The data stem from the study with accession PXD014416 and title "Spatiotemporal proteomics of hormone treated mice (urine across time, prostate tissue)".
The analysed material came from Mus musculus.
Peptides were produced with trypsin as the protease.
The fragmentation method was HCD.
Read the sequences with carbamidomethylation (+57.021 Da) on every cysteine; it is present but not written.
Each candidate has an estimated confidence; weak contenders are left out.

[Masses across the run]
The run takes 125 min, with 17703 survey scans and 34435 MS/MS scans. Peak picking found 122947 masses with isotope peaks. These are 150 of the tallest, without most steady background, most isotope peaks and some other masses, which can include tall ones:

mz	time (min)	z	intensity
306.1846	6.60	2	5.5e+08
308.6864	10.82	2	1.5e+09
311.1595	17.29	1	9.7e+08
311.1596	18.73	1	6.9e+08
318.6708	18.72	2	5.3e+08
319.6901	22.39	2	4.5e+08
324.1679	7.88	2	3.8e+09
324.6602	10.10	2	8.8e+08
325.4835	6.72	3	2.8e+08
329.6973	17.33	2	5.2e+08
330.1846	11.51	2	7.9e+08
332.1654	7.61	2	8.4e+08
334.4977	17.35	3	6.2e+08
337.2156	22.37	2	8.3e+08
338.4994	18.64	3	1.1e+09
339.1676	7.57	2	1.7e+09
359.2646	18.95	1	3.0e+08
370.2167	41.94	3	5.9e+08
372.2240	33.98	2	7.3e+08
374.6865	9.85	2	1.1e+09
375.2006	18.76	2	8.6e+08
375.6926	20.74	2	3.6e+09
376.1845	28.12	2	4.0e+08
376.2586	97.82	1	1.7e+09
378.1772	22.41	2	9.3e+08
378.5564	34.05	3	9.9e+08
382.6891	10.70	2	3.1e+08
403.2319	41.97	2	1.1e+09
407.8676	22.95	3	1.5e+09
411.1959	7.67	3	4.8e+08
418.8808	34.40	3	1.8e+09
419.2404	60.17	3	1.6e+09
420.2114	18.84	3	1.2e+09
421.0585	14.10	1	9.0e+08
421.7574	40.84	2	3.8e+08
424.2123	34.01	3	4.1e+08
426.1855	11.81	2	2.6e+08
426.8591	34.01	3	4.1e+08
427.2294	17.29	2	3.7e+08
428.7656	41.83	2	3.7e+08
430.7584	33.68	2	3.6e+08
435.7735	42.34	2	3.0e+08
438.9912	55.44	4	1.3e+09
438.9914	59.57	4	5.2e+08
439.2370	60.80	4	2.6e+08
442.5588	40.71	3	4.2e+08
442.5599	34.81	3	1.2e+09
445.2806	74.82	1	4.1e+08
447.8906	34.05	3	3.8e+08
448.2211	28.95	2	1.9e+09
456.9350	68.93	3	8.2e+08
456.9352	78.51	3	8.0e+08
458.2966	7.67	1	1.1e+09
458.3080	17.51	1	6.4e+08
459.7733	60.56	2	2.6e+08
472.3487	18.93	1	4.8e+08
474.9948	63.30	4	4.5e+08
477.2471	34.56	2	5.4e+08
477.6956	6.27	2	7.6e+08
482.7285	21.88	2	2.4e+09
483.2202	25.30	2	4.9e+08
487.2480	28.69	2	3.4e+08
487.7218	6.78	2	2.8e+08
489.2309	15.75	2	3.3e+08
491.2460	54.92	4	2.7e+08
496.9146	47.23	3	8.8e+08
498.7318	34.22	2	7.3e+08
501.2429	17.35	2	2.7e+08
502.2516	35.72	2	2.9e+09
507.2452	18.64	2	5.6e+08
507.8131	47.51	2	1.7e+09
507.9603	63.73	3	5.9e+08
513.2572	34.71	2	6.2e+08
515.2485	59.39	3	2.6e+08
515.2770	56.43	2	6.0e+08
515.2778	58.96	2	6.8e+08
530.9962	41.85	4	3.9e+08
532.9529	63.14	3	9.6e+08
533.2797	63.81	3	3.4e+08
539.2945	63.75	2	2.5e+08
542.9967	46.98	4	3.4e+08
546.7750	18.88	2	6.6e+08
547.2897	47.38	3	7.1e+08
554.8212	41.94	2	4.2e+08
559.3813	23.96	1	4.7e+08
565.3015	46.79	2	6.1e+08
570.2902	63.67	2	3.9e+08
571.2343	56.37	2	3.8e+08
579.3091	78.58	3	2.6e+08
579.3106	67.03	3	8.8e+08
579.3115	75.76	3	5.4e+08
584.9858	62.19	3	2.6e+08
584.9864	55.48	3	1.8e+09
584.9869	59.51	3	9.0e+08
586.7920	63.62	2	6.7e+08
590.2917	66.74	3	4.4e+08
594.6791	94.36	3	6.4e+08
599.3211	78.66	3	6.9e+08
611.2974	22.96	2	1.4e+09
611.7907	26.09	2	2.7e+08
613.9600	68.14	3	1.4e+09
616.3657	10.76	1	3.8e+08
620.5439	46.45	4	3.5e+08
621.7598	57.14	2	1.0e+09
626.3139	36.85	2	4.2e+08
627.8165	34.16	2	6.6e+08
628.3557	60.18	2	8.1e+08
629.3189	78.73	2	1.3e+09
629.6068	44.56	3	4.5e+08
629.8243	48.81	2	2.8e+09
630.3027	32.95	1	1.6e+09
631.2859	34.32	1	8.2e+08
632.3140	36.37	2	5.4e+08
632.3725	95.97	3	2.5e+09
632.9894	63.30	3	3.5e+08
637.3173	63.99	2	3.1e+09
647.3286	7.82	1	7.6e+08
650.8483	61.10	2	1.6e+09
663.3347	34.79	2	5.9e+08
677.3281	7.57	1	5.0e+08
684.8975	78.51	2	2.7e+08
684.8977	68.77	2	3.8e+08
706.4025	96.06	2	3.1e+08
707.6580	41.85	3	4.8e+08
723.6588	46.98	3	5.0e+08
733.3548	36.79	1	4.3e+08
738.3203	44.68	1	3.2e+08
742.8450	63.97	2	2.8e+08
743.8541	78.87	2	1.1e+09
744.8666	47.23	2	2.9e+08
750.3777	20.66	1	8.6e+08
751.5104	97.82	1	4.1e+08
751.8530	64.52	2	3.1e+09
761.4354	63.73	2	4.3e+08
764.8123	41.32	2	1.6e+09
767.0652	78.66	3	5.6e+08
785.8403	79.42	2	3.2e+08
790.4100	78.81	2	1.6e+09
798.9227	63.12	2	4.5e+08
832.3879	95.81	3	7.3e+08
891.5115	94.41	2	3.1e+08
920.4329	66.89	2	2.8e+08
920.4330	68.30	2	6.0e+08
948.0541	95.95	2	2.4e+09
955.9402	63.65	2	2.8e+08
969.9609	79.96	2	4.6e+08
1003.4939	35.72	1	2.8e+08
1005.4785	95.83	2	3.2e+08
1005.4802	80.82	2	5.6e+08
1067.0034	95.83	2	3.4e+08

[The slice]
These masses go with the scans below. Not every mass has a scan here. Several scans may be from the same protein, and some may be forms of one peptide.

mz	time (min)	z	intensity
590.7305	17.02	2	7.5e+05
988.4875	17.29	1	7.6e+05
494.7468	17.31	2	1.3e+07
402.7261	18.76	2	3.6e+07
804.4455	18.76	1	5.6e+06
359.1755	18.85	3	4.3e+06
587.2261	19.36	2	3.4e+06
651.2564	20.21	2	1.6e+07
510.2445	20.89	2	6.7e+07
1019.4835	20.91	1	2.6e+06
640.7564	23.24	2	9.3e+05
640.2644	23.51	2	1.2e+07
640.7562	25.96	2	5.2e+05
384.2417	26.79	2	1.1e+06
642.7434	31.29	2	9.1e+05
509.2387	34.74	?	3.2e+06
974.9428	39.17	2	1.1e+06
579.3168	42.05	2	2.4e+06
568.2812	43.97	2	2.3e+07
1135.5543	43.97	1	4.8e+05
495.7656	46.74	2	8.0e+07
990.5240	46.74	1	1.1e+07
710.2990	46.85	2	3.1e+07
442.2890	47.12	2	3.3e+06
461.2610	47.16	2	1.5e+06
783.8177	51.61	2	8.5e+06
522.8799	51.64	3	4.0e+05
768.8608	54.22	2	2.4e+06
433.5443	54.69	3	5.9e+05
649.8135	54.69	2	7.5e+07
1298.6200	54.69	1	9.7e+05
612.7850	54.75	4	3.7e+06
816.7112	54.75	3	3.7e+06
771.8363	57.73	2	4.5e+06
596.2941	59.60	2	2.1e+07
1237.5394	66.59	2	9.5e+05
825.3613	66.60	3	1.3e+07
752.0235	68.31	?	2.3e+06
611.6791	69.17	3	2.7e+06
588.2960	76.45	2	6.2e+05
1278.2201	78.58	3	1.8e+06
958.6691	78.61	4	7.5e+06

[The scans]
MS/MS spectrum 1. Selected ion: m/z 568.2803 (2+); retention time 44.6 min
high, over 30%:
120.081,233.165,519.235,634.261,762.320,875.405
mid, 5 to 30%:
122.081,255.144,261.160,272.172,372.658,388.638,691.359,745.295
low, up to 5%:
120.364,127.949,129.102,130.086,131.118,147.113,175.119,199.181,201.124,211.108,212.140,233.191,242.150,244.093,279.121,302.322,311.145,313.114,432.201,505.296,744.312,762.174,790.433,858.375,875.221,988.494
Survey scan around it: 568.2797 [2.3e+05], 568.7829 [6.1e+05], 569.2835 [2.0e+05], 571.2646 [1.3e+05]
Peaks accounted for:
- 175.119: y1 +R
- 272.172: y2 +P
- 432.201: y3 +C
- 519.235: y4 +S
- 634.261: y5 +D
- 762.320: y6 +Q
- 875.405: y7 +I
- 988.494: y8 +I
- 261.160: b2 +FI
- 255.144: y2-NH3
- 744.312: y6-H2O
- 745.295: y6-NH3
- 372.658: y6-H2O++
- 858.375: y7-NH3
- 233.165: a2
- 242.150: internal IQ
- 244.093: internal QD
- 120.081: F immonium
Likeliest peptide: FIIQDSCPR (confidence 99%)
Protein: Uromodulin (Umod, Q91X17)

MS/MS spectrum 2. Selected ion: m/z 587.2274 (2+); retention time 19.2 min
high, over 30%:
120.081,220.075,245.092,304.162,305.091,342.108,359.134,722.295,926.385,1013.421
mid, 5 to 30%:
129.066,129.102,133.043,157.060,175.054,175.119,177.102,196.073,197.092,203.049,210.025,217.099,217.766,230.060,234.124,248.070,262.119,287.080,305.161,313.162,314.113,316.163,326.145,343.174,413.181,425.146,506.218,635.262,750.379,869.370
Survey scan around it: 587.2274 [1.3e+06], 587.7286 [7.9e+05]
Peaks accounted for:
- 175.119: y1 +R
- 304.162: y2 +E
- 506.218: y4 +SD
- 635.262: y5 +E
- 722.295: y6 +S
- 869.370: y7 +F
- 926.385: y8 +G
- 1013.421: y9 +S
- 248.070: b2 +CS
- 305.091: b3 +G
- 230.060: b2-H2O
- 287.080: b3-H2O
- 133.043: a1
- 220.075: a2
- 120.081: F immonium
Likeliest peptide: CSGFSESDER (confidence 99%)
Protein: Uromodulin (Umod, Q91X17)

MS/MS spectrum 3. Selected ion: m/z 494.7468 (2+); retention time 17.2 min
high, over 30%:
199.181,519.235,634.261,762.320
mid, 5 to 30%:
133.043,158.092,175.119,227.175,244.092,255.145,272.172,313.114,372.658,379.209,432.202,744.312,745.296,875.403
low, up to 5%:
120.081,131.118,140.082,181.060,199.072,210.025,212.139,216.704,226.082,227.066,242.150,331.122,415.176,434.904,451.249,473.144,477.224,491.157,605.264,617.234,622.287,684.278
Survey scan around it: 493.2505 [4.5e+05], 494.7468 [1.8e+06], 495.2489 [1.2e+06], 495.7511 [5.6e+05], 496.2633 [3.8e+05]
Compared with scan 1, the neutral mass is about 147.07 Da lighter. Shared peaks include that scan's y1, y2, y3, y4, y5, y6 and y7.
Peaks accounted for:
- 175.119: y1 +R
- 272.172: y2 +P
- 432.202: y3 +C
- 519.235: y4 +S
- 634.261: y5 +D
- 762.320: y6 +Q
- 875.403: y7 +I
- 227.175: b2 +II
- 158.092: y1-NH3
- 255.145: y2-NH3
- 415.176: y3-NH3
- 617.234: y5-NH3
- 744.312: y6-H2O
- 745.296: y6-NH3
- 372.658: y6-H2O++
- 199.181: a2
- 242.150: internal IQ
- 244.092: internal QD
- 313.114: internal QDS-H2O
- 331.122: internal QDS
- 491.157: internal QDSC
- 133.043: C(cam) immonium
Likeliest peptide: IIQDSCPR (confidence 99%)
Protein: Uromodulin (Umod, Q91X17)

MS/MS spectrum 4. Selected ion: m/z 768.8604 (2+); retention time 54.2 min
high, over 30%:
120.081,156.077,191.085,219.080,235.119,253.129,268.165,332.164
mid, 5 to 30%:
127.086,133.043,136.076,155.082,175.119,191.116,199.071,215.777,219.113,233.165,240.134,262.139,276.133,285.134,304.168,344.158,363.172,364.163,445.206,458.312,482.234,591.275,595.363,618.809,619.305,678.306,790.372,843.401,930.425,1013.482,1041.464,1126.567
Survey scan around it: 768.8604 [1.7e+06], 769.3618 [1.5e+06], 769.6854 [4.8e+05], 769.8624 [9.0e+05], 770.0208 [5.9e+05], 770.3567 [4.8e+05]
Peaks accounted for:
- 156.077: y1 +H
- 253.129: y2 +P
- 482.234: y4 +TQ
- 843.401: y7 +PTY
- 930.425: y8 +S
- 219.080: b2 +M[+15.9949]A
- 332.164: b3 +L
- 235.119: y2-H2O
- 364.163: y3-NH3
- 1041.464: y9-NH3
- 155.082: b2-CH4SO
- 268.165: b3-CH4SO
- 191.085: a2
- 304.168: a3
- 276.133: internal FQ
- 591.275: internal PTYTQ
- 120.081: F immonium
- 136.076: Y immonium
Likeliest peptide: M[+15.9949]ALFQSPTYTQPH (confidence 99%)
Protein: Uromodulin (Umod, Q91X17)

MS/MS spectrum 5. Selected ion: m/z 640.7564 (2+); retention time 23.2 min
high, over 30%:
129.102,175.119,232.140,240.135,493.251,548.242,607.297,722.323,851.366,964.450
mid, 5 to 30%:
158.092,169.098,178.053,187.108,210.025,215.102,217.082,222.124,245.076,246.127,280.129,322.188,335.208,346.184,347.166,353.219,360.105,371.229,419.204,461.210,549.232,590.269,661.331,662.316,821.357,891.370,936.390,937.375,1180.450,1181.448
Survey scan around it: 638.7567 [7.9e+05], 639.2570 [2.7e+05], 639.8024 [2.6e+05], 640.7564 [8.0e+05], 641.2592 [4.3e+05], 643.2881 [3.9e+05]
Peaks accounted for: -
Likeliest peptide: no confident match

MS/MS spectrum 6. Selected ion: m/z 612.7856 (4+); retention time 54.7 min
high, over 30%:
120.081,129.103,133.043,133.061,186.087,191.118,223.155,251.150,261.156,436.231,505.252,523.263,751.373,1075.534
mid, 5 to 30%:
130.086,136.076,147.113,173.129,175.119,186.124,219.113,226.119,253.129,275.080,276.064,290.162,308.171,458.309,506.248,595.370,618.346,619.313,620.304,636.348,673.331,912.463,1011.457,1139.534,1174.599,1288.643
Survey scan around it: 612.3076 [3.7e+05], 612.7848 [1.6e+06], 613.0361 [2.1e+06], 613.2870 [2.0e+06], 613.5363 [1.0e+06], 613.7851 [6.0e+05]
Peaks accounted for:
- 147.113: y1 +K
- 261.156: y2 +N
- 673.331: y5 +PWE
- 1139.534: y8 +YM[+15.9949]R
- 251.150: b2 +HL
- 308.171: b3 +G
- 436.231: b4 +Q
- 523.263: b5 +S
- 636.348: b6 +L
- 751.373: b7 +D
- 129.103: y1-H2O
- 130.086: y1-NH3
- 912.463: y7-CH4SO
- 1075.534: y8-CH4SO
- 1174.599: y9-CH4SO
- 1288.643: y10-CH4SO
- 290.162: b3-H2O
- 505.252: b5-H2O
- 253.129: b5-H2O++
- 223.155: a2
- 186.087: internal GQ
- 275.080: internal CN
- 276.064: internal DC
- 133.043: C(cam) immonium
- 136.076: Y immonium
Likeliest peptide: HLGQSLDCNANVYM[+15.9949]RPWENK (confidence 99%)
Protein: Kininogen-1 (Kng1, O08677)

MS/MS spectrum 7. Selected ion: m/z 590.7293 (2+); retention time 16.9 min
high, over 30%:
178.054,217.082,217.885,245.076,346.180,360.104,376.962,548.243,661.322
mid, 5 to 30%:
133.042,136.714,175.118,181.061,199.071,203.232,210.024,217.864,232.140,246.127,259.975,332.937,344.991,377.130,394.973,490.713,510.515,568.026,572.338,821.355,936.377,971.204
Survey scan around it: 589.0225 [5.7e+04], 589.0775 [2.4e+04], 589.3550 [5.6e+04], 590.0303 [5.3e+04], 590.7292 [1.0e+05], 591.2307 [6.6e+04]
Peaks accounted for:
- 175.118: y1 +R
- 232.140: y2 +G
- 346.180: y3 +N
- 548.243: y5 +SD
- 661.322: y6 +I
- 821.355: y7 +C
- 936.377: y8 +D
- 245.076: b2 +DE
- 360.104: b3 +D
- 217.082: a2
- 133.042: C(cam) immonium
Likeliest peptide: DEDCISDNGR (confidence 99%)
Protein: Uromodulin (Umod, Q91X17)

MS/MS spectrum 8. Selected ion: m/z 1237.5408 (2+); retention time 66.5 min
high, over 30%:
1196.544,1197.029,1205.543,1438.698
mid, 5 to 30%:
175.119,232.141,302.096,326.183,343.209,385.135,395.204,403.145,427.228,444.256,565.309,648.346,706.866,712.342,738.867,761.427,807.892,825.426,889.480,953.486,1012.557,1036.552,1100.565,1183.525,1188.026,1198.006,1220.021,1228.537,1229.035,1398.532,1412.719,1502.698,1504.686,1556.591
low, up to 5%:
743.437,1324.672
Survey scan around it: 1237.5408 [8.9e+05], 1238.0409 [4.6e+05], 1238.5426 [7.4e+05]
Peaks accounted for:
- 175.119: y1 +R
- 343.209: y3 +PA
- 444.256: y4 +T
- 743.437: y7 +SIV
- 738.867: y12++
- 1398.532: b12
- 326.183: y3-NH3
- 427.228: y4-NH3
- 1012.557: y9-CH4SO
- 1412.719: y12-CH4SO
- 706.866: y12-CH4SO++
- 1205.543: p-CH4SO++
- 1228.537: p-H2O++
- 1229.035: p-NH3++
Likeliest peptide: QCSGFSESDERDWM[+15.9949]SIVTPAR (confidence 90%)
Protein: Uromodulin (Umod, Q91X17)

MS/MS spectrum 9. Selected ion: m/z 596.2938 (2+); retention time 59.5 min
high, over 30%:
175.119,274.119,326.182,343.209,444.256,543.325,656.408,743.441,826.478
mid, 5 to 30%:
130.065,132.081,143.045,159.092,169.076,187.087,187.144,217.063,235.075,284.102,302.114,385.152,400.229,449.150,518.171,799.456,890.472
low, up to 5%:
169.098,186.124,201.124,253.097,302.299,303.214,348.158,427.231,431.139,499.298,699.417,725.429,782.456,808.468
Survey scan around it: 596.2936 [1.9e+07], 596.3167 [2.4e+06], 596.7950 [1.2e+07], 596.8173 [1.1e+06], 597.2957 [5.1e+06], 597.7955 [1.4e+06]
Compared with scan 8, the neutral mass is about 1282.49 Da lighter. Shared peaks include that scan's y1, y3, y4 and y7.
Peaks accounted for:
- 175.119: y1 +R
- 343.209: y3 +PA
- 444.256: y4 +T
- 543.325: y5 +V
- 656.408: y6 +I
- 743.441: y7 +S
- 890.472: y8 +M[+15.9949]
- 302.114: b2 +DW
- 449.150: b3 +M[+15.9949]
- 326.182: y3-NH3
- 427.231: y4-NH3
- 725.429: y7-H2O
- 826.478: y8-CH4SO
- 284.102: b2-H2O
- 385.152: b3-CH4SO
- 431.139: b3-H2O
- 518.171: b4-H2O
- 274.119: a2
- 169.098: internal PA
- 201.124: internal SI
- 217.063: internal M[+15.9949]S-H2O
- 235.075: internal M[+15.9949]S
- 348.158: internal M[+15.9949]SI
- 159.092: W immonium
Likeliest peptide: DWM[+15.9949]SIVTPAR (confidence 99%)
Protein: Uromodulin (Umod, Q91X17)

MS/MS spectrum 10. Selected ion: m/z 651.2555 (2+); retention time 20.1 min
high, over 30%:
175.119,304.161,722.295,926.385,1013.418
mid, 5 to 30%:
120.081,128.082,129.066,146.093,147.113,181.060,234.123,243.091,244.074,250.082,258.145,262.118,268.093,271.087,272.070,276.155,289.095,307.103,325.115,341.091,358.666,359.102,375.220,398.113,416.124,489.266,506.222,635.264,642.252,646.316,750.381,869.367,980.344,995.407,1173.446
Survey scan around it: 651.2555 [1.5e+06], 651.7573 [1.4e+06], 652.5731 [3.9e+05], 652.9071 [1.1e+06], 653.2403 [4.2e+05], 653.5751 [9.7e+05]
Compared with scan 2, this peptide measures about 128.06 Da heavier. Recurring here: scan 2's y1, y2, y4, y5, y6, y7, y8 and y9.
Peaks accounted for:
- 175.119: y1 +R
- 304.161: y2 +E
- 506.222: y4 +SD
- 635.264: y5 +E
- 722.295: y6 +S
- 869.367: y7 +F
- 926.385: y8 +G
- 1013.418: y9 +S
- 1173.446: y10 +C
- 289.095: b2 +QC
- 995.407: y9-H2O
- 271.087: b2-H2O
- 272.070: b2-NH3
- 359.102: b3-NH3
- 416.124: b4-NH3
- 980.344: b9-H2O
- 642.252: p-H2O++
- 120.081: F immonium
Likeliest peptide: QCSGFSESDER (confidence 99%)
Protein: Uromodulin (Umod, Q91X17)

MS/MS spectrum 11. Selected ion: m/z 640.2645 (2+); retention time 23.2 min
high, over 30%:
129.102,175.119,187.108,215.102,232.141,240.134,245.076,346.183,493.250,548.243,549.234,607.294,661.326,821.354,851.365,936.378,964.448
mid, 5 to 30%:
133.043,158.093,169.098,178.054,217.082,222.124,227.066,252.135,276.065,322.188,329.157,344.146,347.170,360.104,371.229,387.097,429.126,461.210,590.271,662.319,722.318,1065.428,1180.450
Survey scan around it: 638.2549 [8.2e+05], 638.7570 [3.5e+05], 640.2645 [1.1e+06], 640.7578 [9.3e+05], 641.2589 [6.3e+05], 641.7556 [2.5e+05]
Relative to scan 7, the neutral mass is about 99.07 Da heavier. Recurring here: scan 7's y1, y2, y3, y5, y6, y7 and y8. Shifted by that mass: scan 7's b2 to 344.146 (b3 here).
Peaks accounted for:
- 175.119: y1 +R
- 232.141: y2 +G
- 346.183: y3 +N
- 461.210: y4 +D
- 548.243: y5 +S
- 661.326: y6 +I
- 821.354: y7 +C
- 936.378: y8 +D
- 1065.428: y9 +E
- 1180.450: y10 +D
- 215.102: b2 +VD
- 344.146: b3 +E
- 158.093: y1-NH3
- 329.157: y3-NH3
- 187.108: a2
- 217.082: internal DE-CO
- 227.066: internal DE-H2O
- 245.076: internal DE
- 276.065: internal DC
- 360.104: internal DED
- 133.043: C(cam) immonium
Likeliest peptide: VDEDCISDNGR (confidence 99%)
Protein: Uromodulin (Umod, Q91X17)

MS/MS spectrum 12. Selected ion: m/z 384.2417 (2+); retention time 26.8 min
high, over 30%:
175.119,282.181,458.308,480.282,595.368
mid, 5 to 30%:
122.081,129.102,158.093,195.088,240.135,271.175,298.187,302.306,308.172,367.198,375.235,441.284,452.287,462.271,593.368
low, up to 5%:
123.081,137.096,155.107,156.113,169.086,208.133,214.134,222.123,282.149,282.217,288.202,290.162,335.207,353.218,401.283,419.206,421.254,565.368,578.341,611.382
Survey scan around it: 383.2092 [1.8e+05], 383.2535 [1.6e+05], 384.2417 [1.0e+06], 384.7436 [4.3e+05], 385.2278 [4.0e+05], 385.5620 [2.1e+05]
Peaks accounted for:
- 175.119: y1 +R
- 288.202: y2 +I
- 401.283: y3 +L
- 458.308: y4 +G
- 367.198: b4
- 480.282: b5 +L
- 593.368: b6 +I
- 158.093: y1-NH3
- 271.175: y2-NH3
- 441.284: y4-NH3
- 462.271: b5-H2O
- 282.181: a3
- 452.287: a5
- 565.368: a6
- 375.235: p-H2O++
Likeliest peptide: [-17.0265]-QVVGLIR (confidence 90%)
Protein: SH3 and multiple ankyrin repeat domains protein 3 (Shank3, Q4ACU6)

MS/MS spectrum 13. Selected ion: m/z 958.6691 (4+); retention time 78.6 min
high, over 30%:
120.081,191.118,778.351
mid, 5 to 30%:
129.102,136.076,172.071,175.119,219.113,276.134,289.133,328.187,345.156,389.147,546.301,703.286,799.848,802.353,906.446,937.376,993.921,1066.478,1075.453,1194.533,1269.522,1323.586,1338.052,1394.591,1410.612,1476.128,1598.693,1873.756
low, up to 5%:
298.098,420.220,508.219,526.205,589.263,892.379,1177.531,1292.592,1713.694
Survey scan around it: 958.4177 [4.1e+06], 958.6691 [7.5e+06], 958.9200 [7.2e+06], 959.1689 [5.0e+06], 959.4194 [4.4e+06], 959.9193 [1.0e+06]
Peaks accounted for:
- 175.119: y1 +R
- 420.220: y4 +SGT
- 778.351: y7 +PTC
- 906.446: y8 +K
- 1066.478: y9 +C
- 1194.533: y10 +Q
- 1323.586: y11 +E
- 1410.612: y12 +S
- 1598.693: y14 +ST
- 799.848: y14++
- 1873.756: y16 +CD
- 937.376: y16++
- 993.921: y17++ +L
- 1075.453: y18++ +Y
- 1269.522: y21++ +CEV
- 1338.052: y22++ +H
- 892.379: y22+++
- 1394.591: y23++ +L
- 1476.128: y24++ +Y
- 219.113: b2 +FA
- 276.134: b3 +G
- 589.263: y10-NH3++
- 191.118: a2
- 172.071: internal GN
- 289.133: internal CK
- 298.098: internal HC
- 328.187: internal DLV
- 389.147: internal CEV
- 526.205: internal HCEV
- 120.081: F immonium
- 136.076: Y immonium
Likeliest peptide: FAGNYDLVYLHCEVYLCDSTSEQCKPTCSGTR via the M+1 peak (confidence 95%)
Protein: Uromodulin (Umod, Q91X17)

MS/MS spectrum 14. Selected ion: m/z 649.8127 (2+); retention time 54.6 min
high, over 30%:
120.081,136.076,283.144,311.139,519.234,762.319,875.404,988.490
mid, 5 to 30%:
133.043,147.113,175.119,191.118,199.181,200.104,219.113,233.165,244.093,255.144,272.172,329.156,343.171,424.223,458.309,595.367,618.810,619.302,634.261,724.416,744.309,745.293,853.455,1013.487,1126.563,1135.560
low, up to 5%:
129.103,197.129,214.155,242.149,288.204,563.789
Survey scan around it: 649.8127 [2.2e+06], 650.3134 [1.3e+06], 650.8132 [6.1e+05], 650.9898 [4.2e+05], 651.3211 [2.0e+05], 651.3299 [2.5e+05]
Compared with scan 1, this peptide measures about 163.06 Da heavier. The peaks in common include scan 1's y1, y2, y4, y5, y6, y7 and y8. Shifted by that mass: that scan's b2 to 424.223 (b3 here).
Peaks accounted for:
- 175.119: y1 +R
- 272.172: y2 +P
- 519.234: y4 +SC
- 634.261: y5 +D
- 762.319: y6 +Q
- 875.404: y7 +I
- 988.490: y8 +I
- 1135.560: y9 +F
- 311.139: b2 +YF
- 424.223: b3 +I
- 255.144: y2-NH3
- 744.309: y6-H2O
- 745.293: y6-NH3
- 283.144: a2
- 214.155: internal IQ-CO
- 242.149: internal IQ
- 244.093: internal QD
- 120.081: F immonium
- 133.043: C(cam) immonium
- 136.076: Y immonium
Likeliest peptide: YFIIQDSCPR (confidence 99%)
Protein: Uromodulin (Umod, Q91X17)

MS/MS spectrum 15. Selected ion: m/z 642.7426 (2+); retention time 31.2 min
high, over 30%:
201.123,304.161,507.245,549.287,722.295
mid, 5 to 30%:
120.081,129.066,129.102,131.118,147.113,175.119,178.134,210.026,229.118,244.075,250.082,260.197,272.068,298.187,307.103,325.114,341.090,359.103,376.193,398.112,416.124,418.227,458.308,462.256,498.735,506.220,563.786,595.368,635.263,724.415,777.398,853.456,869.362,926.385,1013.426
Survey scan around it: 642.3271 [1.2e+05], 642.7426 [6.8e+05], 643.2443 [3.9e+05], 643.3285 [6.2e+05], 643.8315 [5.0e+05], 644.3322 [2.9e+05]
Relative to scan 10, the neutral mass is about 17.03 Da lighter. Shared peaks include scan 10's y1, y2, y4, y5, y6, y7, y8 and y9. Shifted by that mass: scan 10's b2 to 272.068.
Peaks accounted for:
- 175.119: y1 +R
- 304.161: y2 +E
- 506.220: y4 +SD
- 635.263: y5 +E
- 722.295: y6 +S
- 869.362: y7 +F
- 926.385: y8 +G
- 1013.426: y9 +S
- 272.068: b2 +[-17.0265]-QC
- 359.103: b3 +S
- 416.124: b4 +G
- 341.090: b3-H2O
- 398.112: b4-H2O
- 244.075: a2
- 120.081: F immonium
Likeliest peptide: [-17.0265]-QCSGFSESDER (confidence 99%)
Protein: Uromodulin (Umod, Q91X17)

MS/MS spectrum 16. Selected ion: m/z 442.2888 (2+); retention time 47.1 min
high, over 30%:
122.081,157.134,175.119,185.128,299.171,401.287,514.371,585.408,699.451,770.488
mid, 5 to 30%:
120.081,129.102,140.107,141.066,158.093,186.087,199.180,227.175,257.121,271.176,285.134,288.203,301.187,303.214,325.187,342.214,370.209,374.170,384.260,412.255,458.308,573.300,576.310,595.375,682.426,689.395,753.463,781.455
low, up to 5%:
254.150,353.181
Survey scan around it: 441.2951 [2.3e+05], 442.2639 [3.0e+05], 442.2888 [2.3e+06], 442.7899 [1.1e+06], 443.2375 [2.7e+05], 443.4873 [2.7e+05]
Peaks accounted for:
- 175.119: y1 +R
- 288.203: y2 +I
- 401.287: y3 +I
- 514.371: y4 +I
- 585.408: y5 +A
- 699.451: y6 +N
- 770.488: y7 +A
- 185.128: b2 +LA
- 299.171: b3 +N
- 370.209: b4 +A
- 158.093: y1-NH3
- 384.260: y3-NH3
- 682.426: y6-NH3
- 753.463: y7-NH3
- 353.181: b4-NH3
- 157.134: a2
- 271.176: a3
- 342.214: a4
- 186.087: internal AN
- 199.180: internal II-CO
- 227.175: internal II
- 412.255: internal NAII
Likeliest peptide: LANAIIIR (confidence 99%)
Protein: Uromodulin (Umod, Q91X17)

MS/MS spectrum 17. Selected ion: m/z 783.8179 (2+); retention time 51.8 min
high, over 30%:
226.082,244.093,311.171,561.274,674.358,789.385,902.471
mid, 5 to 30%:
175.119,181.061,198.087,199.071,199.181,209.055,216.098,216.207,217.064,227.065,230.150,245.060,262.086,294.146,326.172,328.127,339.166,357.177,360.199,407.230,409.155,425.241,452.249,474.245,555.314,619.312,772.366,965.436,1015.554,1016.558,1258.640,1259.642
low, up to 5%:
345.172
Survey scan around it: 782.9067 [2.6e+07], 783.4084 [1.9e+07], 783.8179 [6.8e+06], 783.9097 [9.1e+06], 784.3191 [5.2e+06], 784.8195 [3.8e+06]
Peaks accounted for:
- 294.146: y2 +M[+15.9949]K
- 619.312: y5 +PLD
- 262.086: b2 +M[+15.9949]N
- 409.155: b3 +F
- 230.150: y2-CH4SO
- 555.314: y5-CH4SO
- 965.436: y8-CH4SO
- 198.087: b2-CH4SO
- 245.060: b2-NH3
Likeliest peptide: M[+15.9949]NFECSYPLDM[+15.9949]K (confidence 90%)
Protein: Uromodulin (Umod, Q91X17)

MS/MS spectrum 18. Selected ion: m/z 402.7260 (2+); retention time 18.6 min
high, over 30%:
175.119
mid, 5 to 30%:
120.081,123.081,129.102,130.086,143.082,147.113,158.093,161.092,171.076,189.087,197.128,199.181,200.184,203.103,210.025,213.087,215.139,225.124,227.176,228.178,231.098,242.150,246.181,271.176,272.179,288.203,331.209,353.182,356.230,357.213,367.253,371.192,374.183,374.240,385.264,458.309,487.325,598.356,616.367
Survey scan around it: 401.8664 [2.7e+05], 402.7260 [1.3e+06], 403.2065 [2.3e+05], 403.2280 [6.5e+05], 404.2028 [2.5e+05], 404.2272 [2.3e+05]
Peaks accounted for:
- 147.113: y1 +K
- 246.181: y2 +V
- 374.240: y3 +Q
- 487.325: y4 +I
- 616.367: y5 +E
- 189.087: b2 +ST
- 129.102: y1-H2O
- 130.086: y1-NH3
- 356.230: y3-H2O
- 357.213: y3-NH3
- 598.356: y5-H2O
- 171.076: b2-H2O
- 161.092: a2
- 353.182: internal EIQ-H2O
- 371.192: internal EIQ
Likeliest peptide: STEIQVK (confidence 99%)
Protein: Uromodulin (Umod, Q91X17)

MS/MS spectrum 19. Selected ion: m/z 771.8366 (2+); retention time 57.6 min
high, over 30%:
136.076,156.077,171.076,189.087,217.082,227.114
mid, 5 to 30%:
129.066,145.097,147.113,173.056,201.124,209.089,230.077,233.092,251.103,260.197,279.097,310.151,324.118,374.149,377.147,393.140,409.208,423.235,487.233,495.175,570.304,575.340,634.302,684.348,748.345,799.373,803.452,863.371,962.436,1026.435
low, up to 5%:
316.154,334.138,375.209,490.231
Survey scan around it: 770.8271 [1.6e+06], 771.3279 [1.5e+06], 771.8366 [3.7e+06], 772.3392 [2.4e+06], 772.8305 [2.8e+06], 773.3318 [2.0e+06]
Peaks accounted for:
- 147.113: y1 +K
- 490.231: y4 +DPM
- 375.209: b3 +FIN
Likeliest peptide: FINM[+15.9949]N[+0.9840]GLMDDPMK (confidence 25%); or FIN[+0.9840]M[+15.9949]NGLMDDPMK (confidence 5%)
Protein: Nuclear receptor corepressor 2 (Ncor2, Q9WU42), if the peptide is right

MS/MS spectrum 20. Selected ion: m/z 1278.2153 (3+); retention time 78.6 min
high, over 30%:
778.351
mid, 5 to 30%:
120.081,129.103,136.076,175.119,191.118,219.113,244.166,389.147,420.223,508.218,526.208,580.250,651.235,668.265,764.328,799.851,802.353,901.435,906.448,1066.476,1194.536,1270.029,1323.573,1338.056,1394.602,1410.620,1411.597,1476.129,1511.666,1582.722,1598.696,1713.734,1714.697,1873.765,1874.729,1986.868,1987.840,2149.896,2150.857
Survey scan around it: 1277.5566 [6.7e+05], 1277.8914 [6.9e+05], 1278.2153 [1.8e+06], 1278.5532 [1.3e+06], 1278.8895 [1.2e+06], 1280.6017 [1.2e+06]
Peaks accounted for:
- 175.119: y1 +R
- 420.223: y4 +SGT
- 580.250: y5 +C
- 778.351: y7 +PT
- 906.448: y8 +K
- 1066.476: y9 +C
- 1194.536: y10 +Q
- 1323.573: y11 +E
- 1410.620: y12 +S
- 1511.666: y13 +T
- 1598.696: y14 +S
- 799.851: y14++
- 1713.734: y15 +D
- 1873.765: y16 +C
- 1986.868: y17 +L
- 2149.896: y18 +Y
- 1338.056: y22++
- 1394.602: y23++ +L
- 1476.129: y24++ +Y
- 219.113: b2 +FA
- 668.265: b6
- 1582.722: b13
- 651.235: b6-NH3
- 764.328: b7-NH3
- 191.118: a2
- 389.147: internal CEV
- 526.208: internal HCEV
- 120.081: F immonium
- 136.076: Y immonium
Likeliest peptide: FAGNYDLVYLHCEVYLCDSTSEQCKPTCSGTR via the M+2 peak (confidence 60%); or FAGN[+0.9840]YDLVYLHCEVYLCDSTSEQCKPTCSGTR via the M+1 peak (confidence 30%)
Deamidation and a 13C precursor both add about 1 Da.
Protein: Uromodulin (Umod, Q91X17)

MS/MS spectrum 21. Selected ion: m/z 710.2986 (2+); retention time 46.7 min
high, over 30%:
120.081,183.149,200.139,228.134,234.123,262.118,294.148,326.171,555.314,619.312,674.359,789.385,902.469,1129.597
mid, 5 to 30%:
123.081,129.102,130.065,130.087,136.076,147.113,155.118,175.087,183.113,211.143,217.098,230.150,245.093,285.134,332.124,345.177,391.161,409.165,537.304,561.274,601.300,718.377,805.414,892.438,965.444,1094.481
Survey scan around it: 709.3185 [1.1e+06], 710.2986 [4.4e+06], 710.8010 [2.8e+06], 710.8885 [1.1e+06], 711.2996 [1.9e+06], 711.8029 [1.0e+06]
Compared with scan 17, the neutral mass is about 147.04 Da lighter. Recurring here: that scan's y2 and y5. Shifted by that mass: scan 17's b3 to 262.118 (b2 here).
Peaks accounted for:
- 147.113: y1 +K
- 294.148: y2 +M[+15.9949]
- 619.312: y5 +PLD
- 262.118: b2 +NF
- 391.161: b3 +E
- 129.102: y1-H2O
- 130.087: y1-NH3
- 230.150: y2-CH4SO
- 345.177: y3-CH4SO
- 555.314: y5-CH4SO
- 601.300: y5-H2O
- 718.377: y6-CH4SO
- 805.414: y7-CH4SO
- 965.444: y8-CH4SO
- 1094.481: y9-CH4SO
- 245.093: b2-NH3
- 234.123: a2
- 326.171: internal PLD
- 120.081: F immonium
- 136.076: Y immonium
Likeliest peptide: NFECSYPLDM[+15.9949]K (confidence 99%)
Protein: Uromodulin (Umod, Q91X17)

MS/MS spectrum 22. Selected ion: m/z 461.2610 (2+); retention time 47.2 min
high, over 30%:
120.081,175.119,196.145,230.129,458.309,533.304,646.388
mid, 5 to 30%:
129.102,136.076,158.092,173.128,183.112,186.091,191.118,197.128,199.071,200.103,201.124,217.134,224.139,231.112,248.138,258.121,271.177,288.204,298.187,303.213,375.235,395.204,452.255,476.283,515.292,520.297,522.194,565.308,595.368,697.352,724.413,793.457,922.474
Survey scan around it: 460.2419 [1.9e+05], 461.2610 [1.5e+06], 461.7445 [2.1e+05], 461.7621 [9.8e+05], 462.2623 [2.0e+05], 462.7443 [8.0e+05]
Peaks accounted for:
- 175.119: y1 +R
- 288.204: y2 +L
- 375.235: y3 +S
- 476.283: y4 +T
- 533.304: y5 +G
- 646.388: y6 +L
- 793.457: y7 +F
- 158.092: y1-NH3
- 271.177: y2-NH3
- 230.129: y4-NH3++
- 515.292: y5-H2O
- 258.121: b2-H2O
- 248.138: a2
- 452.255: p-H2O++
- 173.128: internal SL-CO
- 183.112: internal SL-H2O
- 201.124: internal SL
- 120.081: F immonium
Likeliest peptide: QFLGTSLR (confidence 99%)
Protein: N-acetylgalactosamine-6-sulfatase (Galns, Q571E4)

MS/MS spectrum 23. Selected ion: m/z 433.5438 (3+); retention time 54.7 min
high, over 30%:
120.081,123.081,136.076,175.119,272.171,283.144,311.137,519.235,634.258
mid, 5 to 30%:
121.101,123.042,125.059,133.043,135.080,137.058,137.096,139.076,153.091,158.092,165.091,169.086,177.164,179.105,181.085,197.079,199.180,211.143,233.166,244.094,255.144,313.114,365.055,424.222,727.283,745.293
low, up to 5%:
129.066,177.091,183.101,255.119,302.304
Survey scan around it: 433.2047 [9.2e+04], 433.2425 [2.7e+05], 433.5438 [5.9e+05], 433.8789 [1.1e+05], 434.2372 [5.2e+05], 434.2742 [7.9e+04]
Same neutral mass as scan 14, in a different charge state and at about the same time. The peaks in common include that scan's b2, b3, y1, y2, y4 and y5.
Peaks accounted for:
- 175.119: y1 +R
- 272.171: y2 +P
- 519.235: y4 +SC
- 634.258: y5 +D
- 311.137: b2 +YF
- 424.222: b3 +I
- 158.092: y1-NH3
- 255.144: y2-NH3
- 745.293: y6-NH3
- 283.144: a2
- 244.094: internal QD
- 120.081: F immonium
- 133.043: C(cam) immonium
- 136.076: Y immonium
Likeliest peptide: YFIIQDSCPR (confidence 99%)
Protein: Uromodulin (Umod, Q91X17)

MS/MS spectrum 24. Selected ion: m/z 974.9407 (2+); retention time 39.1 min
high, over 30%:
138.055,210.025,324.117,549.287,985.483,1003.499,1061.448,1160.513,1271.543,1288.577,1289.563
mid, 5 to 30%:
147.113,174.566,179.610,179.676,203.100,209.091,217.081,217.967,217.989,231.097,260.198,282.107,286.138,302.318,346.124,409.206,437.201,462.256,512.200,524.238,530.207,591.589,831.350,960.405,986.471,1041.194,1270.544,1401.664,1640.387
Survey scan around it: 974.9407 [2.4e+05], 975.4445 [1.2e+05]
Peaks accounted for:
- 831.350: y8
- 960.405: y9 +E
- 1061.448: y10 +T
- 1160.513: y11 +V
- 1288.577: y12 +Q
- 1401.664: y13 +I
- 231.097: b2 +TE
- 346.124: b3 +D
- 1271.543: y12-NH3
- 530.207: b5-H2O
- 203.100: a2
Likeliest peptide: TEDTTIQVTEN[-17.0265]GESSQAR (confidence 50%); or TEDTTIQVTENGESSQ[-17.0265]AR (confidence 20%)
Localization is not certain.
Protein: Uromodulin (Umod, Q91X17), if the peptide is right

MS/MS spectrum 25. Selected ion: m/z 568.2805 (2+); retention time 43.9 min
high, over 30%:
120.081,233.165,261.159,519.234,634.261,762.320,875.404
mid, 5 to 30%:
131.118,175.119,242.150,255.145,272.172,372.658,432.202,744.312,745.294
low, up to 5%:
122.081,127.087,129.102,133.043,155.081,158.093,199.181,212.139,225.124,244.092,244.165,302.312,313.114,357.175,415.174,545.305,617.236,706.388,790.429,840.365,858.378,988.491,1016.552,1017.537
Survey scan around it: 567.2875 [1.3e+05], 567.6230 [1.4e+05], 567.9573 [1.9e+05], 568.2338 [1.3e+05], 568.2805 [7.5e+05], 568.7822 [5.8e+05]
The same precursor as scan 1. Shared peaks include scan 1's y1, y2, y3, y4, y5, y6, y7 and y8.
Peaks accounted for:
- 175.119: y1 +R
- 272.172: y2 +P
- 432.202: y3 +C
- 519.234: y4 +S
- 634.261: y5 +D
- 762.320: y6 +Q
- 875.404: y7 +I
- 988.491: y8 +I
- 261.159: b2 +FI
- 158.093: y1-NH3
- 255.145: y2-NH3
- 415.174: y3-NH3
- 617.236: y5-NH3
- 744.312: y6-H2O
- 745.294: y6-NH3
- 372.658: y6-H2O++
- 858.378: y7-NH3
- 233.165: a2
- 242.150: internal IQ
- 244.092: internal QD
- 357.175: internal IQD
- 120.081: F immonium
- 133.043: C(cam) immonium
Likeliest peptide: FIIQDSCPR (confidence 99%)
Protein: Uromodulin (Umod, Q91X17)

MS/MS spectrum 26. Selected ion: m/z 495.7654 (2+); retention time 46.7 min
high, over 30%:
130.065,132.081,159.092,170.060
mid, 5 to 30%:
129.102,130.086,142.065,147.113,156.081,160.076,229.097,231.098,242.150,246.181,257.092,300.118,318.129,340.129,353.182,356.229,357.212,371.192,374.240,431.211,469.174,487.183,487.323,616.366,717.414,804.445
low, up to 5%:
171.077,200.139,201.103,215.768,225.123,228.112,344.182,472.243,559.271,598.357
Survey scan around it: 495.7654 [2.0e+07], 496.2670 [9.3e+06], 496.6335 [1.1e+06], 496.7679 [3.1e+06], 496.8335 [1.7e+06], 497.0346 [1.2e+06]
Compared with scan 18, this peptide measures about 186.08 Da heavier. Recurring here: that scan's y1, y2, y3, y4 and y5.
Peaks accounted for:
- 147.113: y1 +K
- 246.181: y2 +V
- 374.240: y3 +Q
- 487.323: y4 +I
- 616.366: y5 +E
- 717.414: y6 +T
- 804.445: y7 +S
- 129.102: y1-H2O
- 130.086: y1-NH3
- 356.229: y3-H2O
- 357.212: y3-NH3
- 598.357: y5-H2O
- 231.098: internal TE
- 242.150: internal IQ
- 300.118: internal STE-H2O
- 318.129: internal STE
- 344.182: internal TEI
- 353.182: internal EIQ-H2O
- 371.192: internal EIQ
- 431.211: internal STEI
- 472.243: internal TEIQ
- 159.092: W immonium
Likeliest peptide: WSTEIQVK (confidence 99%)
Protein: Uromodulin (Umod, Q91X17)

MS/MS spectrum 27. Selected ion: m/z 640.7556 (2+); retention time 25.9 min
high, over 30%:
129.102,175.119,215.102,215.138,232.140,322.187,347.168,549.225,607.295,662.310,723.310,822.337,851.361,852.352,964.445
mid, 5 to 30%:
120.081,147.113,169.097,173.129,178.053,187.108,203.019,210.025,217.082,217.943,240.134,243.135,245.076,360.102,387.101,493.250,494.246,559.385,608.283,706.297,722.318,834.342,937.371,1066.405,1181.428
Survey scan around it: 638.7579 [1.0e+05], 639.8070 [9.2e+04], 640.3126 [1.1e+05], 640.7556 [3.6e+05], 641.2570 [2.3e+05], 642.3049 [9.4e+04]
Relative to scan 11, the neutral mass is about 0.98 Da heavier. The peaks in common include scan 11's b2, y1 and y2. Moved by the same mass: scan 11's y3 to 347.168, y5 to 549.225, y6 to 662.310, y7 to 822.337, y8 to 937.371.
Peaks accounted for:
- 175.119: y1 +R
- 232.140: y2 +G
- 347.168: y3 +N[+0.9840]
- 549.225: y5 +SD
- 662.310: y6 +I
- 822.337: y7 +C
- 937.371: y8 +D
- 1066.405: y9 +E
- 1181.428: y10 +D
- 215.102: b2 +VD
- 187.108: a2
- 360.102: internal DED
Likeliest peptide: VDEDCISDN[+0.9840]GR (confidence 99%)
Protein: Uromodulin (Umod, Q91X17)

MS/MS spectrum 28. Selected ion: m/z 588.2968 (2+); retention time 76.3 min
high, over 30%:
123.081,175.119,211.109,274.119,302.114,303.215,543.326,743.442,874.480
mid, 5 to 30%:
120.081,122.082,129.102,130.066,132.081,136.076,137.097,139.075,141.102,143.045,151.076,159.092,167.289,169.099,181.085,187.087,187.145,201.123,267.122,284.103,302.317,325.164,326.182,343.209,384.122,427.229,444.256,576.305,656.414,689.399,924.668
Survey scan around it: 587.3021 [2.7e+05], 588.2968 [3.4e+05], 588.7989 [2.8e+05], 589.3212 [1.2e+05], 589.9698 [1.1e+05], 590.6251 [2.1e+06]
Compared with scan 9, this peptide measures about 15.99 Da lighter. The peaks in common include scan 9's b2, y1, y3, y4, y5, y6 and y7. Moved by the same mass: scan 9's y8 to 874.480.
Peaks accounted for:
- 175.119: y1 +R
- 343.209: y3 +PA
- 444.256: y4 +T
- 543.326: y5 +V
- 656.414: y6 +I
- 743.442: y7 +S
- 874.480: y8 +M
- 302.114: b2 +DW
- 326.182: y3-NH3
- 427.229: y4-NH3
- 284.103: b2-H2O
- 274.119: a2
- 141.102: internal PA-CO
- 169.099: internal PA
- 201.123: internal SI
- 159.092: W immonium
Likeliest peptide: DWMSIVTPAR (confidence 99%)
Protein: Uromodulin (Umod, Q91X17)

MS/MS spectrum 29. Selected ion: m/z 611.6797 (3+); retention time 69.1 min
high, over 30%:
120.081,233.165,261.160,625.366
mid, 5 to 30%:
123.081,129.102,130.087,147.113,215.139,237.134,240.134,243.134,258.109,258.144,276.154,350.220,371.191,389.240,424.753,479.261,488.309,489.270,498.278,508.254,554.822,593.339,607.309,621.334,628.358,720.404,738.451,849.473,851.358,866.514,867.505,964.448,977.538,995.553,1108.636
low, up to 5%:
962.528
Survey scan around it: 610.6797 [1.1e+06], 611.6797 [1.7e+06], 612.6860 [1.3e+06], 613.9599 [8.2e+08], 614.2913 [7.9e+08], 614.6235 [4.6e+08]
Peaks accounted for:
- 147.113: y1 +K
- 276.154: y2 +E
- 389.240: y3 +L
- 215.139: b2 +TL
- 621.334: b5 +MKF
- 720.404: b6 +V
- 129.102: y1-H2O
- 130.087: y1-NH3
- 258.144: y2-H2O
- 258.109: internal EGA
- 371.191: internal QLE
- 120.081: F immonium
Likeliest peptide: TLMKFVQLEGAKPLEK via the M+1 peak (confidence 75%)

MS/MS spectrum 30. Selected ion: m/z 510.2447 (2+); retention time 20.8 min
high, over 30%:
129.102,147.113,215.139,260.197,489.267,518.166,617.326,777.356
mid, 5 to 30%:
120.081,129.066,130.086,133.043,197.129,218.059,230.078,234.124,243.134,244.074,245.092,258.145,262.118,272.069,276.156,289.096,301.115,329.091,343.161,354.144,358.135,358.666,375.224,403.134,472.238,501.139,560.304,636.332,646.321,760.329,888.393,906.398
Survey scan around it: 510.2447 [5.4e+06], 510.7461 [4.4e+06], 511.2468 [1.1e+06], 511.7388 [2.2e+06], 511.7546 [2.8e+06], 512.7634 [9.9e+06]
Peaks accounted for:
- 147.113: y1 +K
- 260.197: y2 +I
- 375.224: y3 +D
- 489.267: y4 +N
- 560.304: y5 +A
- 617.326: y6 +G
- 777.356: y7 +C
- 906.398: y8 +E
- 243.134: b2 +LE
- 129.102: y1-H2O
- 130.086: y1-NH3
- 472.238: y4-NH3
- 760.329: y7-NH3
- 888.393: y8-H2O
- 215.139: a2
- 129.066: internal GA
- 218.059: internal CG
- 230.078: internal ND
- 289.096: internal CGA
- 301.115: internal AND
- 343.161: internal NDI
- 358.135: internal GAND
- 133.043: C(cam) immonium
Likeliest peptide: LECGANDIK (confidence 99%)
Protein: Uromodulin (Umod, Q91X17)

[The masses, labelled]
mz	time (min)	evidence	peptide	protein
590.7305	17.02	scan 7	DEDCISDNGR	Umod
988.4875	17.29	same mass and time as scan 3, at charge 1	IIQDSCPR	Umod
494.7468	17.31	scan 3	IIQDSCPR	Umod
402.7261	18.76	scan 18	STEIQVK	Umod
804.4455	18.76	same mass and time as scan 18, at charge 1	STEIQVK	Umod
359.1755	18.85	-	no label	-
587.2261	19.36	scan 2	CSGFSESDER	Umod
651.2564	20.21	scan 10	QCSGFSESDER	Umod
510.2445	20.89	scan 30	LECGANDIK	Umod
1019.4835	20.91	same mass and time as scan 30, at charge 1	LECGANDIK	Umod
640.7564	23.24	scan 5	no label	-
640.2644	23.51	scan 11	VDEDCISDNGR	Umod
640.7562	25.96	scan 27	VDEDCISDN[+0.9840]GR	Umod
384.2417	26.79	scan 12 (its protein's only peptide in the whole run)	[-17.0265]-QVVGLIR	Shank3 (rests on one peptide)
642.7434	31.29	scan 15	[-17.0265]-QCSGFSESDER	Umod
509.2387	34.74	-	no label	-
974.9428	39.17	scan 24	TEDTTIQVTEN[-17.0265]GESSQAR (uncertain)	Umod, if the peptide is right
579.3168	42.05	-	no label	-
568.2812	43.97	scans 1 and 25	FIIQDSCPR	Umod
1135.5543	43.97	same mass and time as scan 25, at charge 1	FIIQDSCPR	Umod
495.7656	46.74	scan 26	WSTEIQVK	Umod
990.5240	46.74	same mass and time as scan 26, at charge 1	WSTEIQVK	Umod
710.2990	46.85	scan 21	NFECSYPLDM[+15.9949]K	Umod
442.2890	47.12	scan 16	LANAIIIR	Umod
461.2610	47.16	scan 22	QFLGTSLR	Galns
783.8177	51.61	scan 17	M[+15.9949]NFECSYPLDM[+15.9949]K	Umod
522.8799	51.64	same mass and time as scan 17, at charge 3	M[+15.9949]NFECSYPLDM[+15.9949]K	Umod
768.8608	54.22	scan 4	M[+15.9949]ALFQSPTYTQPH	Umod
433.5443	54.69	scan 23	YFIIQDSCPR	Umod
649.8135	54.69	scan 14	YFIIQDSCPR	Umod
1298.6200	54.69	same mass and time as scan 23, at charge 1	YFIIQDSCPR	Umod
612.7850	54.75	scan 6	HLGQSLDCNANVYM[+15.9949]RPWENK	Kng1
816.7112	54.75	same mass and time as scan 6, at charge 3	HLGQSLDCNANVYM[+15.9949]RPWENK	Kng1
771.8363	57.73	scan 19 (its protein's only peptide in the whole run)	FINM[+15.9949]N[+0.9840]GLMDDPMK (only a guess)	Ncor2, if the peptide is right (rests on one peptide)
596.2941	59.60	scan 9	DWM[+15.9949]SIVTPAR	Umod
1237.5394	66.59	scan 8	QCSGFSESDERDWM[+15.9949]SIVTPAR	Umod
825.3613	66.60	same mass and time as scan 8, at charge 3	QCSGFSESDERDWM[+15.9949]SIVTPAR	Umod
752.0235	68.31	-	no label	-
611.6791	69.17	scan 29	TLMKFVQLEGAKPLEK via the M+1 peak (uncertain)	-
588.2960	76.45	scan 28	DWMSIVTPAR	Umod
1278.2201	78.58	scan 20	FAGNYDLVYLHCEVYLCDSTSEQCKPTCSGTR via the M+2 peak (uncertain)	Umod
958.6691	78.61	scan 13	FAGNYDLVYLHCEVYLCDSTSEQCKPTCSGTR via the M+1 peak	Umod

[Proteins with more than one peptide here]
- Scans 1, 2, 3, 4, 7, 8, 9, 10, 11, 13, 14, 15, 16, 17, 18, 20, 21, 23, 25, 26, 27, 28 and 30: 17 peptides of Uromodulin (Umod, Q91X17). These scans cover residues 259-266, 303-313, 334-342, 366-386, 409-416, 422-433, 461-473, 521-530 and 556-587 of its 642 residues. Scan 24 may belong here too.